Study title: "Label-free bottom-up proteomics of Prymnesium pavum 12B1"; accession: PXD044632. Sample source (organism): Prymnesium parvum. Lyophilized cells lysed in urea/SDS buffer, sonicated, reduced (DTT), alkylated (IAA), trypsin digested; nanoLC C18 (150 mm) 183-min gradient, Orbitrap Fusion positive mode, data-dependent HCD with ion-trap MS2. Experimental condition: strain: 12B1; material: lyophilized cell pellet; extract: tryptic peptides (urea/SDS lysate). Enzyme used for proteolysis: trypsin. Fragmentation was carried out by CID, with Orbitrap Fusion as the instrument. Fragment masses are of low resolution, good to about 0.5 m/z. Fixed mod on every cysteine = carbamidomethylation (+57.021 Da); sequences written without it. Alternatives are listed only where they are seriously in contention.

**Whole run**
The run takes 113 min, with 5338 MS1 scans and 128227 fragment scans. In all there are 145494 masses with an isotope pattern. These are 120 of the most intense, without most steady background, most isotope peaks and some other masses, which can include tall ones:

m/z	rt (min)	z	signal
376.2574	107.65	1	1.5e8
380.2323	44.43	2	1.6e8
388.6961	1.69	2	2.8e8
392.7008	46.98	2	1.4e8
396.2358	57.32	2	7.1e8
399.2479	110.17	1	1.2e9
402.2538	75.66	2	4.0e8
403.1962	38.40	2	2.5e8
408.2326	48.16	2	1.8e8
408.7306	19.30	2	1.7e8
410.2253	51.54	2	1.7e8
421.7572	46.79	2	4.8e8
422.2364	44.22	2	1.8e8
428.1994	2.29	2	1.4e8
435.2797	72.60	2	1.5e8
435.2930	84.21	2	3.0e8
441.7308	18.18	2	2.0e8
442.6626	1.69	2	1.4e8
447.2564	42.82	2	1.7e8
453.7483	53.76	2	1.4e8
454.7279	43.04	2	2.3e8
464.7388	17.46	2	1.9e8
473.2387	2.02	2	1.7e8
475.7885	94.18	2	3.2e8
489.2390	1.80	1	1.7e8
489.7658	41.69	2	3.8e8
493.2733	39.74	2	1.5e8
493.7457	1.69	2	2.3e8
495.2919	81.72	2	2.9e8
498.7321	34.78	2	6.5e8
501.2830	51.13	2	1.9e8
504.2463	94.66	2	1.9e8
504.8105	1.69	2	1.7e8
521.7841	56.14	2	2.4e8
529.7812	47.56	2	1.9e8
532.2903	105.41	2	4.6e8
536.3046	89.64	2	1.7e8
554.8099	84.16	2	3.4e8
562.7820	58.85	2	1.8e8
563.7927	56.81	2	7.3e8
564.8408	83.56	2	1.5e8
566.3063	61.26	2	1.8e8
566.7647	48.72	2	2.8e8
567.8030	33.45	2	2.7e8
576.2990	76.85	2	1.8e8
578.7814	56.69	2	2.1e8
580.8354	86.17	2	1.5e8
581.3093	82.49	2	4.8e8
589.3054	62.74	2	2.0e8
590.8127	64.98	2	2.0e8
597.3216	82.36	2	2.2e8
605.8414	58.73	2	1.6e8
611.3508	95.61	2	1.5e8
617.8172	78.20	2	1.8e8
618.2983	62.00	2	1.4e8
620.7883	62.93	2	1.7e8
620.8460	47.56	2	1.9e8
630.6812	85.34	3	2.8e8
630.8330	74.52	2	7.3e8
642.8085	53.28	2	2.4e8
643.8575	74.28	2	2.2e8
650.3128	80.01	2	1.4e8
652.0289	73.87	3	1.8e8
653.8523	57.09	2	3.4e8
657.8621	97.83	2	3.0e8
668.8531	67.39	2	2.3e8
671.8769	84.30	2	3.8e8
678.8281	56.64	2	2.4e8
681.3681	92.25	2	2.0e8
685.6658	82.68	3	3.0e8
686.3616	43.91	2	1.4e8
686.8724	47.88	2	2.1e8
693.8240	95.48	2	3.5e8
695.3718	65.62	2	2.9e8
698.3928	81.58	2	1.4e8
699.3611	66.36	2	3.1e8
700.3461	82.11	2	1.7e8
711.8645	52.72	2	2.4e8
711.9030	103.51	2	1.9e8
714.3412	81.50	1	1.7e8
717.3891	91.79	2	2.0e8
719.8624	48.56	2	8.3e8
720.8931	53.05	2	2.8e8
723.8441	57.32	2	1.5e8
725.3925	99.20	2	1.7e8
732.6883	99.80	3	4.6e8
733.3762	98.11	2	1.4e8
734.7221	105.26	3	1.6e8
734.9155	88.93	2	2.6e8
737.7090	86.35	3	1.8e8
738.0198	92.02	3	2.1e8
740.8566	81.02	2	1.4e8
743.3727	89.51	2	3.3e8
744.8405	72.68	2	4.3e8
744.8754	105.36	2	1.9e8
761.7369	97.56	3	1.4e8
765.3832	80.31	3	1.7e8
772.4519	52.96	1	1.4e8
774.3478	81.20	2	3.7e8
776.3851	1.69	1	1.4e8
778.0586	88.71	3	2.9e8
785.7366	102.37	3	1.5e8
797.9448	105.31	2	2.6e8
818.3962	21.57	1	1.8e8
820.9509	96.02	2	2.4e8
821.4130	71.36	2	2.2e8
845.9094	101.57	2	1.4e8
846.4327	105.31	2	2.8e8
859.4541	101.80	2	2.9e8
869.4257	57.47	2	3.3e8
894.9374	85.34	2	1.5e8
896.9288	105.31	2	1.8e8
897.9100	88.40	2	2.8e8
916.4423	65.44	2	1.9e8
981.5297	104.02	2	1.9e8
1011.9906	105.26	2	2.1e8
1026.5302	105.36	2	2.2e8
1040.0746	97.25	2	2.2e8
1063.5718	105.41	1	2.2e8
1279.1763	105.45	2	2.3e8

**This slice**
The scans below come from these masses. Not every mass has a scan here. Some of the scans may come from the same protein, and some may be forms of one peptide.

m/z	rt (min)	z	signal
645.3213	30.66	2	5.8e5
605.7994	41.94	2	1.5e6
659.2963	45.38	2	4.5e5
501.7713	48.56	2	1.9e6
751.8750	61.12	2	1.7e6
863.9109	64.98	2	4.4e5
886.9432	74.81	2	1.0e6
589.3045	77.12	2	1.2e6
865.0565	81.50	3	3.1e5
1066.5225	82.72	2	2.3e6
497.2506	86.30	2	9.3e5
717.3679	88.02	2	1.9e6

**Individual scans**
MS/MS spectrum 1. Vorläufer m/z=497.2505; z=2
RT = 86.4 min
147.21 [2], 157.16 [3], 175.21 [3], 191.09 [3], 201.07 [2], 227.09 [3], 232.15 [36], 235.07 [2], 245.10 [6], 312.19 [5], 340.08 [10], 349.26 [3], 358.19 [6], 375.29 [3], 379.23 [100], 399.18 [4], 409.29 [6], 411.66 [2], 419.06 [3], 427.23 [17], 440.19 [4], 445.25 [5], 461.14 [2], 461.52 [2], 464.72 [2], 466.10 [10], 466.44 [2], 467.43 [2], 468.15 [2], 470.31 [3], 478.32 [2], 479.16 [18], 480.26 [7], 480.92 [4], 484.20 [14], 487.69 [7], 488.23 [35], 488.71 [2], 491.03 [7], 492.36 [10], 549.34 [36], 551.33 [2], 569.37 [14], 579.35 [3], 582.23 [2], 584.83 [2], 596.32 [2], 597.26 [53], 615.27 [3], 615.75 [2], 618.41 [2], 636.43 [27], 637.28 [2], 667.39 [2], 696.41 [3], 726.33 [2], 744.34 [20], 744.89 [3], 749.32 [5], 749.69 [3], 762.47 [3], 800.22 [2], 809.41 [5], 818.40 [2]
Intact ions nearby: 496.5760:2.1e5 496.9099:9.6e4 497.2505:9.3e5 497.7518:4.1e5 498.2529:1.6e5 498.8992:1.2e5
Ions assigned:
175.21	y1 +R
232.15	y2 +G
379.23	y3 +F
492.36	y4 +L
549.34	y5 +G
636.43	y6 +S
245.10	b2 +ED
358.19	b3 +L
445.25	b4 +S
615.27	b6 +GL
762.47	b7 +F
157.16	y1-H2O
618.41	y6-H2O
227.09	b2-H2O
340.08	b3-H2O
427.23	b4-H2O
484.20	b5-H2O
597.26	b6-H2O
744.34	b7-H2O
488.23	parent-H2O++
637.28	y6 isotope
Possible sequences:
1. EDLSGLFGR (prob. 99%)
Source protein: Uncharacterized protein (AB1Y20_017229, A0AB34I8D4)

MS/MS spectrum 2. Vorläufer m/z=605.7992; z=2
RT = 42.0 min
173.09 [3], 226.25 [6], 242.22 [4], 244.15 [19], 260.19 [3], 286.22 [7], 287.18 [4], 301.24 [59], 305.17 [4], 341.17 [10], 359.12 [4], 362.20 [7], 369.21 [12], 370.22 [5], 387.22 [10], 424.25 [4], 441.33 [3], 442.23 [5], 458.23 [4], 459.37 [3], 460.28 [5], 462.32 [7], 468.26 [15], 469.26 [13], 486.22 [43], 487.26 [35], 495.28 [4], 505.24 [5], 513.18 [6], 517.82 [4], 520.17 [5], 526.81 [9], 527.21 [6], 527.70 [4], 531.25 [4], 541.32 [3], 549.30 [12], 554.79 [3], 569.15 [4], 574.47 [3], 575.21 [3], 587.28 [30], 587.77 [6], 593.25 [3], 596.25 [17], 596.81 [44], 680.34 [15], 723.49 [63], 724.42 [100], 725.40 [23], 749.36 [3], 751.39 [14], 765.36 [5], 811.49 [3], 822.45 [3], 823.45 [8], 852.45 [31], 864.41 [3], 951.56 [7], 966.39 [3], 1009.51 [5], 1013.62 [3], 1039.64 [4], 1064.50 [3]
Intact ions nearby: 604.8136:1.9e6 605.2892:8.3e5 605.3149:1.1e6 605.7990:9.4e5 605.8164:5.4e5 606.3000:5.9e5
Ions assigned:
462.32	y4
549.30	y5 +S
680.34	y6 +M
751.39	y7 +A
852.45	y8 +T
951.56	y9 +V
526.81	y10++ +T
260.19	b3 +SAT
359.12	b4 +V
460.28	b5 +T
749.36	b8 +AMS
864.41	b9 +D
1064.50	b11 +TV
242.22	b3-H2O
341.17	b4-H2O
442.23	b5-H2O
596.81	parent-H2O++
Possible sequences:
1. SATVTAMSDTVK (prob. 99%)
Source protein: cGMP-dependent protein kinase (AB1Y20_008845, A0AB34IRN6)

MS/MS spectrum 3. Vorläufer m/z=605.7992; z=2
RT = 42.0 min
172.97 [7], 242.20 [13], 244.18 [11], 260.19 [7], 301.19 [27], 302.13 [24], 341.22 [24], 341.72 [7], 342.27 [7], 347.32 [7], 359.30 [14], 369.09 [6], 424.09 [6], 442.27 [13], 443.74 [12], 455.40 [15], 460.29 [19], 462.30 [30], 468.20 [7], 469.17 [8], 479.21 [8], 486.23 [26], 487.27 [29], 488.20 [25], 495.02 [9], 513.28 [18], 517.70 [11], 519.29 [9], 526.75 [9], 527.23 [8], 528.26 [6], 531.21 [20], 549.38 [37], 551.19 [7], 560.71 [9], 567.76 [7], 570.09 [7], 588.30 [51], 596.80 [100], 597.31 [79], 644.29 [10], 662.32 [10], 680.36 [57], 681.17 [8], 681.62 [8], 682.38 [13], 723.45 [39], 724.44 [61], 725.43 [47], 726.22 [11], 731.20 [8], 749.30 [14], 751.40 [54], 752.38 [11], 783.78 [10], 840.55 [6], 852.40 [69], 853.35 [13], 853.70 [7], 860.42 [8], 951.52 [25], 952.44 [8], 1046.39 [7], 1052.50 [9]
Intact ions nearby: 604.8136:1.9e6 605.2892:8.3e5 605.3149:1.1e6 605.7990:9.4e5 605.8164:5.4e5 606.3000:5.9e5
Same precursor as scan 2 and at about the same time. The peaks in common include that scan's b8, y4, y5, y6, y7, y8, y9 and y10++.
Ions assigned:
347.32	y3 +TVK
462.30	y4 +D
549.38	y5 +S
680.36	y6 +M
751.40	y7 +A
852.40	y8 +T
951.52	y9 +V
1052.50	y10 +T
526.75	y10++
260.19	b3 +SAT
359.30	b4 +V
460.29	b5 +T
662.32	b7 +AM
749.30	b8 +S
242.20	b3-H2O
341.22	b4-H2O
442.27	b5-H2O
513.28	b6-H2O
644.29	b7-H2O
1046.39	b11-H2O
596.80	parent-H2O++
681.17	y6 isotope
752.38	y7 isotope
853.35	y8 isotope
952.44	y9 isotope
Possible sequences:
1. SATVTAMSDTVK (prob. 99%)
Source protein: cGMP-dependent protein kinase (AB1Y20_008845, A0AB34IRN6)

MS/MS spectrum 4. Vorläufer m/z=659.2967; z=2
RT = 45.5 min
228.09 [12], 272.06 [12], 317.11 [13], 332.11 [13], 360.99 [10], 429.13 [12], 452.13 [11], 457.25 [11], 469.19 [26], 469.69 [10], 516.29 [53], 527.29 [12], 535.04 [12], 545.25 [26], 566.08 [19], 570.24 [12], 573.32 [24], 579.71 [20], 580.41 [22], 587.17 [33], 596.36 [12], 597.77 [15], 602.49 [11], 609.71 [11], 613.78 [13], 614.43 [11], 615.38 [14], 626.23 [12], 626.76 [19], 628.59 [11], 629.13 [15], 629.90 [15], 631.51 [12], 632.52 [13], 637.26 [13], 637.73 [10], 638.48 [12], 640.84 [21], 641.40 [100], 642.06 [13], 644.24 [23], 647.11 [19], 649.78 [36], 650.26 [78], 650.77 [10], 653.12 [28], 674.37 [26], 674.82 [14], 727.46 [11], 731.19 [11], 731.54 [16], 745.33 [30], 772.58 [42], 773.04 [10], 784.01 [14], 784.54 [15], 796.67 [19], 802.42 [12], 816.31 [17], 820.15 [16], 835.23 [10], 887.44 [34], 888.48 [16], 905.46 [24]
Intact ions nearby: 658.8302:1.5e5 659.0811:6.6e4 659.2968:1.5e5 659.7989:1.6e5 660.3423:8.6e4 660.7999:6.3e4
Ions assigned:
516.29	y4
587.17	y5 +A
674.37	y6 +S
745.33	y7 +A
816.31	y8 +A
887.44	y9 +A
573.32	b6
644.24	b7 +A
802.42	b9 +SA
570.24	y5-NH3
545.25	y11++ or a6
650.26	parent-H2O++
888.48	y9 isotope
Possible sequences:
1. DLSDAAASAPEDR (prob. 99%)
Source protein: Uncharacterized protein (AB1Y20_017229, A0AB34I8D4)

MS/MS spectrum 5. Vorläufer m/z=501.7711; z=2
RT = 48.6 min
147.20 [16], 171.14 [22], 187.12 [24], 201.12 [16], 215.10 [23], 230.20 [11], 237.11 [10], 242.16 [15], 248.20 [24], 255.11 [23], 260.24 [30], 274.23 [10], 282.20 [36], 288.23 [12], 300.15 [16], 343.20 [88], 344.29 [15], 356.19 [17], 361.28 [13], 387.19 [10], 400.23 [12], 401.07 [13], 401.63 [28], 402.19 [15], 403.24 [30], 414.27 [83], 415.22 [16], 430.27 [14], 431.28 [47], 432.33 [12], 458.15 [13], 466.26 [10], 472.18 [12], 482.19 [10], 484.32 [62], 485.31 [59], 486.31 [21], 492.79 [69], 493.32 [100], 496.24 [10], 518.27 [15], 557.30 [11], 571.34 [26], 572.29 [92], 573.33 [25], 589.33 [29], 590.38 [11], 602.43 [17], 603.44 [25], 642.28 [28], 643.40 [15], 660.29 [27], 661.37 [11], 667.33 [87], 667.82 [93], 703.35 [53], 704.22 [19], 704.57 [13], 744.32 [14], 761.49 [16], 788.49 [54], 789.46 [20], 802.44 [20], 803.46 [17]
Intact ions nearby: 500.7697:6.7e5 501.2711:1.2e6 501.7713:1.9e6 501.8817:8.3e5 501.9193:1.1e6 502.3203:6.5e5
Ions assigned:
343.20	y3 +PAR
414.27	y4 +A
485.31	y5 +A
572.29	y6 +S
703.35	y7 +M
802.44	y8 +V
201.12	b2 +LS
300.15	b3 +V
431.28	b4 +M
518.27	b5 +S
589.33	b6 +A
660.29	b7 +A
282.20	b3-H2O
571.34	b6-H2O
403.24	a4
492.79	parent-H2O++
415.22	y4 isotope
432.33	b4 isotope
486.31	y5 isotope
573.33	y6 isotope
590.38	b6 isotope
661.37	b7 isotope
704.22	y7 isotope
Possible sequences:
1. LSVMSAAPAR (prob. 99%)
Source protein: cGMP-dependent protein kinase (AB1Y20_008845, A0AB34IRN6)

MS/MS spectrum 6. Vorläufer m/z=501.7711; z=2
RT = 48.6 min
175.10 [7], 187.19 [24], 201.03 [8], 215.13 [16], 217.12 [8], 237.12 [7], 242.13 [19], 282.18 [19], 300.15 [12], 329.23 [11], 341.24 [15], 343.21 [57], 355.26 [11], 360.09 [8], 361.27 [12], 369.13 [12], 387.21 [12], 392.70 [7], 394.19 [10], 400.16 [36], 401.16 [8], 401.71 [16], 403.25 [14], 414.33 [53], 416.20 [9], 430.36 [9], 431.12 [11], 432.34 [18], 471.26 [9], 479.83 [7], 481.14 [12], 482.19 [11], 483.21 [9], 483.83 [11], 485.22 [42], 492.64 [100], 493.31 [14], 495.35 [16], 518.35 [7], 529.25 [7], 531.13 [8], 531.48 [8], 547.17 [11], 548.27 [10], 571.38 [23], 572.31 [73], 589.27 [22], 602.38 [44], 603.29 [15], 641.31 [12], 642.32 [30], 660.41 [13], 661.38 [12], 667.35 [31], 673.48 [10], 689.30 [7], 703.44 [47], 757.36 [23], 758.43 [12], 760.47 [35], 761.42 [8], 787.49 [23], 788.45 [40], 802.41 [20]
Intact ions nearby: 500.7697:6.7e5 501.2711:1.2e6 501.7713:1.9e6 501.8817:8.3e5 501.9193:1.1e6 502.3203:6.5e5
Same precursor as scan 5 and at about the same time. The peaks in common include scan 5's b6, b7, y3, y4, y5, y6, y7 and y8.
Ions assigned:
175.10	y1 +R
343.21	y3 +PA
414.33	y4 +A
485.22	y5 +A
572.31	y6 +S
703.44	y7 +M
802.41	y8 +V
401.71	y8++
201.03	b2 +LS
300.15	b3 +V
431.12	b4 +M
518.35	b5 +S
589.27	b6 +A
660.41	b7 +A
757.36	b8 +P
392.70	y8-H2O++
282.18	b3-H2O
571.38	b6-H2O
642.32	b7-H2O
403.25	a4
492.64	parent-H2O++
758.43	b8 isotope
Possible sequences:
1. LSVMSAAPAR (prob. 99%)
Source protein: cGMP-dependent protein kinase (AB1Y20_008845, A0AB34IRN6)

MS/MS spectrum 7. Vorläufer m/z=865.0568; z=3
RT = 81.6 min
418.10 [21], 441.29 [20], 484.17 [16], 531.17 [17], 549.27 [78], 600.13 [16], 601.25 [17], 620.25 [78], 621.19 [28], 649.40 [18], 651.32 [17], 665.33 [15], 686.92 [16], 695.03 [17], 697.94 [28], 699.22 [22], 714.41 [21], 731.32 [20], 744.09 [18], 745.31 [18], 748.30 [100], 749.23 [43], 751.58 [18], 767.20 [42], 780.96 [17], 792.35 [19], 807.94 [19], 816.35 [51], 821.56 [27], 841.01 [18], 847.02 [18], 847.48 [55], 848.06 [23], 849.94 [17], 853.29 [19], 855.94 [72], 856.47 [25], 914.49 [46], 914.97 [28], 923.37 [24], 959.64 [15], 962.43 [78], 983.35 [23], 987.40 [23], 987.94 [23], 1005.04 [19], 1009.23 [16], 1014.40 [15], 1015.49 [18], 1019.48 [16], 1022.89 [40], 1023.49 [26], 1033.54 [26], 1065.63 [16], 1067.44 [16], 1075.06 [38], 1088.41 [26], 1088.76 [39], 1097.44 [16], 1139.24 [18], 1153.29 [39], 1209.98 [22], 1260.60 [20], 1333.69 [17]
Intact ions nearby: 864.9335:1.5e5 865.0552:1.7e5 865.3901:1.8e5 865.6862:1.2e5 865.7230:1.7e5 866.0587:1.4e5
Ions assigned:
418.10	y3 +ENR
549.27	y4 +M
620.25	y5 +A
748.30	y6 +Q
962.43	y8 +TI
1033.54	y9 +A
1333.69	y13
1097.44	b9
1260.60	b10 +Y
780.96	b14++
816.35	b15++ +A
923.37	b17++ +TI
987.94	b18++ +Q
1022.89	b19++ +A
1088.76	b20++ +M
1153.29	b21++ +E
1209.98	b22++ +N
731.32	y6-NH3
1015.49	y9-H2O
914.49	b17-H2O++
621.19	y5 isotope
749.23	y6 isotope
Possible sequences:
1. AQELQHNEFYGGDAATIQAMENR (prob. 99%)
Source protein: Uncharacterized protein (AB1Y20_003619, A0AB34J725)

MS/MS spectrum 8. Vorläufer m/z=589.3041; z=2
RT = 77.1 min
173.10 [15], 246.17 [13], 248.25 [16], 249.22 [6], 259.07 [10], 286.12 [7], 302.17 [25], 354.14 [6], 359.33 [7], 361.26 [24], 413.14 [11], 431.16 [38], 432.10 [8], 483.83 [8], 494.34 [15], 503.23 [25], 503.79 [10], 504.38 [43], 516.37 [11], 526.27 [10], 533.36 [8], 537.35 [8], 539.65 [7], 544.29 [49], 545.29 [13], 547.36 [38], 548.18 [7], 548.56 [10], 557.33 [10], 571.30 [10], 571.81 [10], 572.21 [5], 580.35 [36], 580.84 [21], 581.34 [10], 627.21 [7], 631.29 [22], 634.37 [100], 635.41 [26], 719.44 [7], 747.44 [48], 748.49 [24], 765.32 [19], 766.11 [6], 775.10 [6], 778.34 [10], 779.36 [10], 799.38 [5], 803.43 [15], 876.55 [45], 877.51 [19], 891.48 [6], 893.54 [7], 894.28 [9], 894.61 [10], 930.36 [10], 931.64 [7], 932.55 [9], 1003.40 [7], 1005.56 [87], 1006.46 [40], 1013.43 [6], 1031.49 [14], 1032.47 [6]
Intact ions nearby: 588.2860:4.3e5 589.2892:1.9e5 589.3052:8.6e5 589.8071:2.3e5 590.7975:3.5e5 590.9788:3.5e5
Ions assigned:
248.25	y2 +TK
361.26	y3 +I
547.36	y4 +W
634.37	y5 +S
747.44	y6 +I
876.55	y7 +E
1005.56	y8 +E
503.23	y8++
173.10	b2 +TA
302.17	b3 +E
431.16	b4 +E
544.29	b5 +I
631.29	b6 +S
930.36	b8 +WI
1031.49	b9 +T
413.14	b4-H2O
526.27	b5-H2O
799.38	b7-H2O
1013.43	b9-H2O
580.35	parent-H2O++
432.10	b4 isotope
545.29	b5 isotope
548.18	y4 isotope
635.41	y5 isotope
748.49	y6 isotope
877.51	y7 isotope
1006.46	y8 isotope
1032.47	b9 isotope
Possible sequences:
1. TAEEISWITK (prob. 99%)
Source protein: cGMP-dependent protein kinase (AB1Y20_008845, A0AB34IRN6)

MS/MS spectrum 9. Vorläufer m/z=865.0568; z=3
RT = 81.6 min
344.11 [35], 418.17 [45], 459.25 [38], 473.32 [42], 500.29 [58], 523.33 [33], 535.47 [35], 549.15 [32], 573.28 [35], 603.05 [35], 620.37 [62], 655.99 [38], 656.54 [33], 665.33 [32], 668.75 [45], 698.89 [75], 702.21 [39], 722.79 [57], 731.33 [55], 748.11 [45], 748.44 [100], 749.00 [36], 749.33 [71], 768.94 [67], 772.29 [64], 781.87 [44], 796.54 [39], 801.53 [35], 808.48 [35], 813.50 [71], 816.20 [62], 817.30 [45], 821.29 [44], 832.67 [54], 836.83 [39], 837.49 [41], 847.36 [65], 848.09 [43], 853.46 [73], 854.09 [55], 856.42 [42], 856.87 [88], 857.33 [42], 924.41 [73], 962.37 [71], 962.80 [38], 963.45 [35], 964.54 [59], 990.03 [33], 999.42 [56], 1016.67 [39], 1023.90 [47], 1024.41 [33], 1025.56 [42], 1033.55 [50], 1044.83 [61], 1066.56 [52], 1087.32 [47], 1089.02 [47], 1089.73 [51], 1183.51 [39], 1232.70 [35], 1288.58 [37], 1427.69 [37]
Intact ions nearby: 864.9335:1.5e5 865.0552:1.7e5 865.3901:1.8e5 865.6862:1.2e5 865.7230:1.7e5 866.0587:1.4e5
The same precursor as scan 7 and at about the same time. Recurring here: that scan's y3, y4, y5, y6, y8 and y9.
Ions assigned:
418.17	y3 +ENR
549.15	y4 +M
620.37	y5 +A
748.44	y6 +Q
962.37	y8 +TI
1033.55	y9 +A
Possible sequences:
1. AQELQHNEFYGGDAATIQAMENR (prob. 90%)
Source protein: Uncharacterized protein (AB1Y20_003619, A0AB34J725)

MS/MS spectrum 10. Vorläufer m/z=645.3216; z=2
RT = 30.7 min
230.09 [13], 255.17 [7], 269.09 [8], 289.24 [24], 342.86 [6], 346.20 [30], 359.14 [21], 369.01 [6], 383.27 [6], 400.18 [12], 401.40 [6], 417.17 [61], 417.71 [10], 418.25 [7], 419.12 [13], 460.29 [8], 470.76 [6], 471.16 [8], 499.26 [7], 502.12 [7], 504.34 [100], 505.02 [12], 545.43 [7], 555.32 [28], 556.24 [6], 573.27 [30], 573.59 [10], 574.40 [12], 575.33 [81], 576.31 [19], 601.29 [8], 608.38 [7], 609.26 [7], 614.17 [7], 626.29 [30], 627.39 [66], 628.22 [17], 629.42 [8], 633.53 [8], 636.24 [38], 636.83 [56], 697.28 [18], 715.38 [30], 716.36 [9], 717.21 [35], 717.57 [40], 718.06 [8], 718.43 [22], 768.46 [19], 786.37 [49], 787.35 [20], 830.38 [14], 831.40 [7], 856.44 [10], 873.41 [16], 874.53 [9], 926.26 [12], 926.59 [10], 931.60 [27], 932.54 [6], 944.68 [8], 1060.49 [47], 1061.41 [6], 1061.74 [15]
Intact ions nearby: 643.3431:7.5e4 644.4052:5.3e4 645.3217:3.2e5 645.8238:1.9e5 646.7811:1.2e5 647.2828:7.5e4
Ions assigned:
289.24	y2 +NR
346.20	y3 +G
417.17	y4 +A
504.34	y5 +S
575.33	y6 +A
717.57	y8 +AA
830.38	y9 +L
931.60	y10 +T
1060.49	y11 +E
230.09	b2 +TQ
359.14	b3 +E
460.29	b4 +T
573.27	b5 +L
715.38	b7 +AA
786.37	b8 +A
873.41	b9 +S
400.18	y4-NH3
555.32	b5-H2O
626.29	b6-H2O
697.28	b7-H2O
768.46	b8-H2O
856.44	b9-NH3
545.43	a5
636.24	parent-H2O++
576.31	y6 isotope
716.36	b7 isotope
787.35	b8 isotope
831.40	y9 isotope
874.53	b9 isotope
932.54	y10 isotope
1061.41	y11 isotope
Possible sequences:
1. TQETLAAASAGNR (prob. 99%)
Source protein: Uncharacterized protein (AB1Y20_003619, A0AB34J725)

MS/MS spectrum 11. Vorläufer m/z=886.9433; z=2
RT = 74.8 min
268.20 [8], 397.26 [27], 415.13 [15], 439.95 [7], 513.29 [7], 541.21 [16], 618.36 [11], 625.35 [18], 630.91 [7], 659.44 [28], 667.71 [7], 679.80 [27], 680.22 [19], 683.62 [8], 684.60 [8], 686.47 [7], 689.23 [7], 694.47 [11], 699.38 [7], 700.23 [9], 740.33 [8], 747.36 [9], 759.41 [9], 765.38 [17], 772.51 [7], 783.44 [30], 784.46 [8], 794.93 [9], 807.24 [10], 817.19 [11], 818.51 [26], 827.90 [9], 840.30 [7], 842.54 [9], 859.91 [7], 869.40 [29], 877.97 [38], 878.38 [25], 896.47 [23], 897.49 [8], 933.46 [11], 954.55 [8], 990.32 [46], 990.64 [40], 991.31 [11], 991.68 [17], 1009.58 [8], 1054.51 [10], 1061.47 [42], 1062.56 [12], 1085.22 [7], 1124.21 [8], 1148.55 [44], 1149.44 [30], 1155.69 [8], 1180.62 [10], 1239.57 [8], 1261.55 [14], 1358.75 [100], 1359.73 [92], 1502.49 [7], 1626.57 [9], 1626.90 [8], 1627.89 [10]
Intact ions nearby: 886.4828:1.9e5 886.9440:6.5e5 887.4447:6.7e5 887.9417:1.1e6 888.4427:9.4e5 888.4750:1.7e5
Ions assigned:
618.36	y6
689.23	y7 +A
818.51	y8 +E
933.46	y9 +D
990.32	y10 +G
1061.47	y11 +A
1148.55	y12 +S
1261.55	y13 +L
1358.75	y14 +P
679.80	y14++
794.93	y16++ +TE
415.13	b4
625.35	b6 +PL
783.44	b8 +SA
840.30	b9 +G
1155.69	b12 +DEA
1626.57	b17
842.54	y17-H2O++
268.20	b3-H2O
397.26	b4-H2O
694.47	b7-H2O
765.38	b8-H2O
1239.57	b13-NH3
877.97	parent-H2O++
784.46	b8 isotope
1062.56	y11 isotope
1149.44	y12 isotope
1359.73	y14 isotope
Possible sequences:
1. ALTEPLSAGDEATDAAIK (prob. 99%)
Source protein: Uncharacterized protein (AB1Y20_017229, A0AB34I8D4)

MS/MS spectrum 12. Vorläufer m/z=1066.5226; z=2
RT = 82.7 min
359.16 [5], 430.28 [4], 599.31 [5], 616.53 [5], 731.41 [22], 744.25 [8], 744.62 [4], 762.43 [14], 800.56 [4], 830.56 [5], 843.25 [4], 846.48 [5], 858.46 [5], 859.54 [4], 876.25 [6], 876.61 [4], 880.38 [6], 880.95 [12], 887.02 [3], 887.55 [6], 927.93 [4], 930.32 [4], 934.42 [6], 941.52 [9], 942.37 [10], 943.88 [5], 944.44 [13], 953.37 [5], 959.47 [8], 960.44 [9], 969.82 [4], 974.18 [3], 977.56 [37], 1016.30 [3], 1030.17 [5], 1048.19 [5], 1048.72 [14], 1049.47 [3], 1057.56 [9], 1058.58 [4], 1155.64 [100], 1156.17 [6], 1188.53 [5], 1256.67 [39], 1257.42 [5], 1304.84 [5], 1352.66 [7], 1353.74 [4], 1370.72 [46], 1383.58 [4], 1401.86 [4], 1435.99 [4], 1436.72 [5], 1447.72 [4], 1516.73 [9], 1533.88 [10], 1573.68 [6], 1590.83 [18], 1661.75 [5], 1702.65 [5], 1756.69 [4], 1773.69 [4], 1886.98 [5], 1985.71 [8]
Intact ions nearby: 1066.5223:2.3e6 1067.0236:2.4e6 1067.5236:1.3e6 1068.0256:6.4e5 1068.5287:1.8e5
Ions assigned:
359.16	y3 +LVK
430.28	y4 +A
616.53	y6 +DA
731.41	y7 +D
830.56	y8 +V
944.44	y9 +N
1155.64	y11 +PN
1256.67	y12 +T
1370.72	y13 +N
1533.88	y14 +Y
1590.83	y15 +G
1661.75	y16 +A
599.31	b6
762.43	b7 +Y
977.56	b9 +NT
1188.53	b11 +PN
1516.73	b14 +NVD
1702.65	b16 +DA
1773.69	b17 +A
1886.98	b18 +L
1352.66	y13-H2O
744.25	b7-H2O
858.46	b8-H2O
959.47	b9-H2O
960.44	b9-NH3
Possible sequences:
1. LLDEAGYNTPNNVDDAALVK (prob. 99%)
Source protein: NAD(P)-binding domain-containing protein (AB1Y20_008754, A0AB34IUB5)

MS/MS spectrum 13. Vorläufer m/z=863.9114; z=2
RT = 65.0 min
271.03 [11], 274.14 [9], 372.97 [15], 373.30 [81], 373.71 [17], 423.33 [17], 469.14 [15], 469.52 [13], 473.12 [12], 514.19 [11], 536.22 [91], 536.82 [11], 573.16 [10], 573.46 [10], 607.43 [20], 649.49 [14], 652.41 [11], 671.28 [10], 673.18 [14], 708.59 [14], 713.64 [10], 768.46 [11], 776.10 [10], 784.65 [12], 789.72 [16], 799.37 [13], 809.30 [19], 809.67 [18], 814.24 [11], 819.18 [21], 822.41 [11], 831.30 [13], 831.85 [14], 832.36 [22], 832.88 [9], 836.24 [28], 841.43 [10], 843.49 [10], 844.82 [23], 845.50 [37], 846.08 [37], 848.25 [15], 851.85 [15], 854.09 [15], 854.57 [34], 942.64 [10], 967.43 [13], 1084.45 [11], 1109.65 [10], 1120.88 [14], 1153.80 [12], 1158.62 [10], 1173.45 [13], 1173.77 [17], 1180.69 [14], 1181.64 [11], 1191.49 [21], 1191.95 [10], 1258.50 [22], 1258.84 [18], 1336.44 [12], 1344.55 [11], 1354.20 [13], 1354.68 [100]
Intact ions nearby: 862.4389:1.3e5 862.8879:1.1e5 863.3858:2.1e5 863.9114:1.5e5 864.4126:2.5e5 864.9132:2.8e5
Ions assigned:
373.30	y3 +PTR
536.22	y4 +Y
607.43	y5 +A
708.59	y6 +T
809.30	y7 +T
967.43	y9 +TG
1258.50	y11 +MC
271.03	b4
469.14	b6 +VV
1191.49	b13
1354.68	b14 +Y
843.49	b9-H2O
1173.45	b13-H2O
854.57	parent-H2O++
Possible sequences:
1. GAAAVVMCTGTTAYPTR (prob. 99%)
Source protein: NAD(P)-binding domain-containing protein (AB1Y20_008754, A0AB34IUB5)

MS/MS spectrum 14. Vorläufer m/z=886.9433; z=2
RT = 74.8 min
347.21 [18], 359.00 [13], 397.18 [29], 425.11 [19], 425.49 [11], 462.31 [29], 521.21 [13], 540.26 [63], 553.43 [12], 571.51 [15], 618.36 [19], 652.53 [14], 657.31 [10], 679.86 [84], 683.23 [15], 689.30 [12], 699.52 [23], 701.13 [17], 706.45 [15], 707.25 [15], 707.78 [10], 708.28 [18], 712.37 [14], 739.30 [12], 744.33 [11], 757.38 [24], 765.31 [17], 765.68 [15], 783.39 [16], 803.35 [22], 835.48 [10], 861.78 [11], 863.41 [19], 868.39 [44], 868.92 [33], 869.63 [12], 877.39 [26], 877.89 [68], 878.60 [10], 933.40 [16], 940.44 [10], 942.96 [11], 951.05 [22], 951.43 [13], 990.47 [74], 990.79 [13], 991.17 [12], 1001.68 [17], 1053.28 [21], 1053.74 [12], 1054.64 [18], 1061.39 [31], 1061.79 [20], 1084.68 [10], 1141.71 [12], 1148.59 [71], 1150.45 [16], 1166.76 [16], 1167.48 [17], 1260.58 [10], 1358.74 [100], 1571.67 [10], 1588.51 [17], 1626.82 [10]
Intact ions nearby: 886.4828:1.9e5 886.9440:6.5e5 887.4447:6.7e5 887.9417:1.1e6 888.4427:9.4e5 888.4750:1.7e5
The same precursor as scan 11 and at about the same time. Recurring here: that scan's y6, y7, y9, y10, y11, y12, y14 and y14++.
Ions assigned:
618.36	y6
689.30	y7 +A
933.40	y9 +DE
990.47	y10 +G
1061.39	y11 +A
1148.59	y12 +S
1358.74	y14 +PL
679.86	y14++
744.33	y15++ +E
712.37	b7
783.39	b8 +A
1084.68	b11 +GDE
1626.82	b17
397.18	b4-H2O
877.89	parent-H2O++
Possible sequences:
1. ALTEPLSAGDEATDAAIK (prob. 99%)
Source protein: Uncharacterized protein (AB1Y20_017229, A0AB34I8D4)

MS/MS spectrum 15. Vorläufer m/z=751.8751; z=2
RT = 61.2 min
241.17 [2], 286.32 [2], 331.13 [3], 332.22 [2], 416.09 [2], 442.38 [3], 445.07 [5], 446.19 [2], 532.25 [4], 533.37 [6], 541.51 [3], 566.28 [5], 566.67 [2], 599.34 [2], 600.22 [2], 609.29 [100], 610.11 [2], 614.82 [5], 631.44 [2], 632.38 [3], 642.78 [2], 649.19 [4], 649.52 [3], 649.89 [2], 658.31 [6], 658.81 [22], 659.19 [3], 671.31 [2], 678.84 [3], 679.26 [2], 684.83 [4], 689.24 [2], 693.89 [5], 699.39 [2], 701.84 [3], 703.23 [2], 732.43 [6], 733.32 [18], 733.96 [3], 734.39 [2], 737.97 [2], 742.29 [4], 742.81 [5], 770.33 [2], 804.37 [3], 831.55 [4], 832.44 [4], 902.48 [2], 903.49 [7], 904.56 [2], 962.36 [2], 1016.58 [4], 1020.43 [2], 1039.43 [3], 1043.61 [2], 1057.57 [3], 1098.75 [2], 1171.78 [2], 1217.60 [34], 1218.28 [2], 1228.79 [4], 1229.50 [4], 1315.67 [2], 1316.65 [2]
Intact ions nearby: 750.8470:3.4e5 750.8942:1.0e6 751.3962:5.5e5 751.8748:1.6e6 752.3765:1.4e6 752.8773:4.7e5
Ions assigned:
533.37	y5
733.32	y7 +AE
804.37	y8 +A
903.49	y9 +V
532.25	y10++ +C
1217.60	y12 +PG
609.29	y12++
1316.65	y13 +V
658.81	y13++
286.32	b3 +SVV
600.22	b6 +PGC
699.39	b7 +V
770.33	b8 +A
904.56	y9 isotope
Possible sequences:
1. SVVPGCVAAEEGTVK (prob. 99%)
Source protein: Calmodulin (AB1Y20_022255, A0AB34JFT2)

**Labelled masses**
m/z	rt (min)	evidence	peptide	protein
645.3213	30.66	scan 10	TQETLAAASAGNR	Uncharacterized protein (A0AB34J725)
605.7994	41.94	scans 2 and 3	SATVTAMSDTVK	cGMP-dependent protein kinase (A0AB34IRN6)
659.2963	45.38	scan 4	DLSDAAASAPEDR	Uncharacterized protein (A0AB34I8D4)
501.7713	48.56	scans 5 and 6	LSVMSAAPAR	cGMP-dependent protein kinase (A0AB34IRN6)
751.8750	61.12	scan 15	SVVPGCVAAEEGTVK	Calmodulin (A0AB34JFT2)
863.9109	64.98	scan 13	GAAAVVMCTGTTAYPTR	NAD(P)-binding domain-containing protein (A0AB34IUB5)
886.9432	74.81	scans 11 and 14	ALTEPLSAGDEATDAAIK	Uncharacterized protein (A0AB34I8D4)
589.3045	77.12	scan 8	TAEEISWITK	cGMP-dependent protein kinase (A0AB34IRN6)
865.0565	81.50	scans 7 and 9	AQELQHNEFYGGDAATIQAMENR	Uncharacterized protein (A0AB34J725)
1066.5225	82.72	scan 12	LLDEAGYNTPNNVDDAALVK	NAD(P)-binding domain-containing protein (A0AB34IUB5)
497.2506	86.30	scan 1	EDLSGLFGR	Uncharacterized protein (A0AB34I8D4)
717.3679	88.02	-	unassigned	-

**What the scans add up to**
- Scans 1, 4, 11 and 14: 3 peptides of Uncharacterized protein (AB1Y20_017229, A0AB34I8D4). These scans cover residues 198-228 and 250-258 of its 517 residues.
- Scans 2, 3, 5, 6 and 8: 3 peptides of cGMP-dependent protein kinase (AB1Y20_008845, A0AB34IRN6). These scans cover residues 193-202, 406-417 and 452-461 of its 813 residues.
- Scans 7, 9 and 10: 2 peptides of Uncharacterized protein (AB1Y20_003619, A0AB34J725). These scans cover residues 940-962 and 1027-1039 of its 1146 residues.
- Scans 12 and 13: 2 peptides of NAD(P)-binding domain-containing protein (AB1Y20_008754, A0AB34IUB5). These scans cover residues 116-132 and 164-183 of its 335 residues.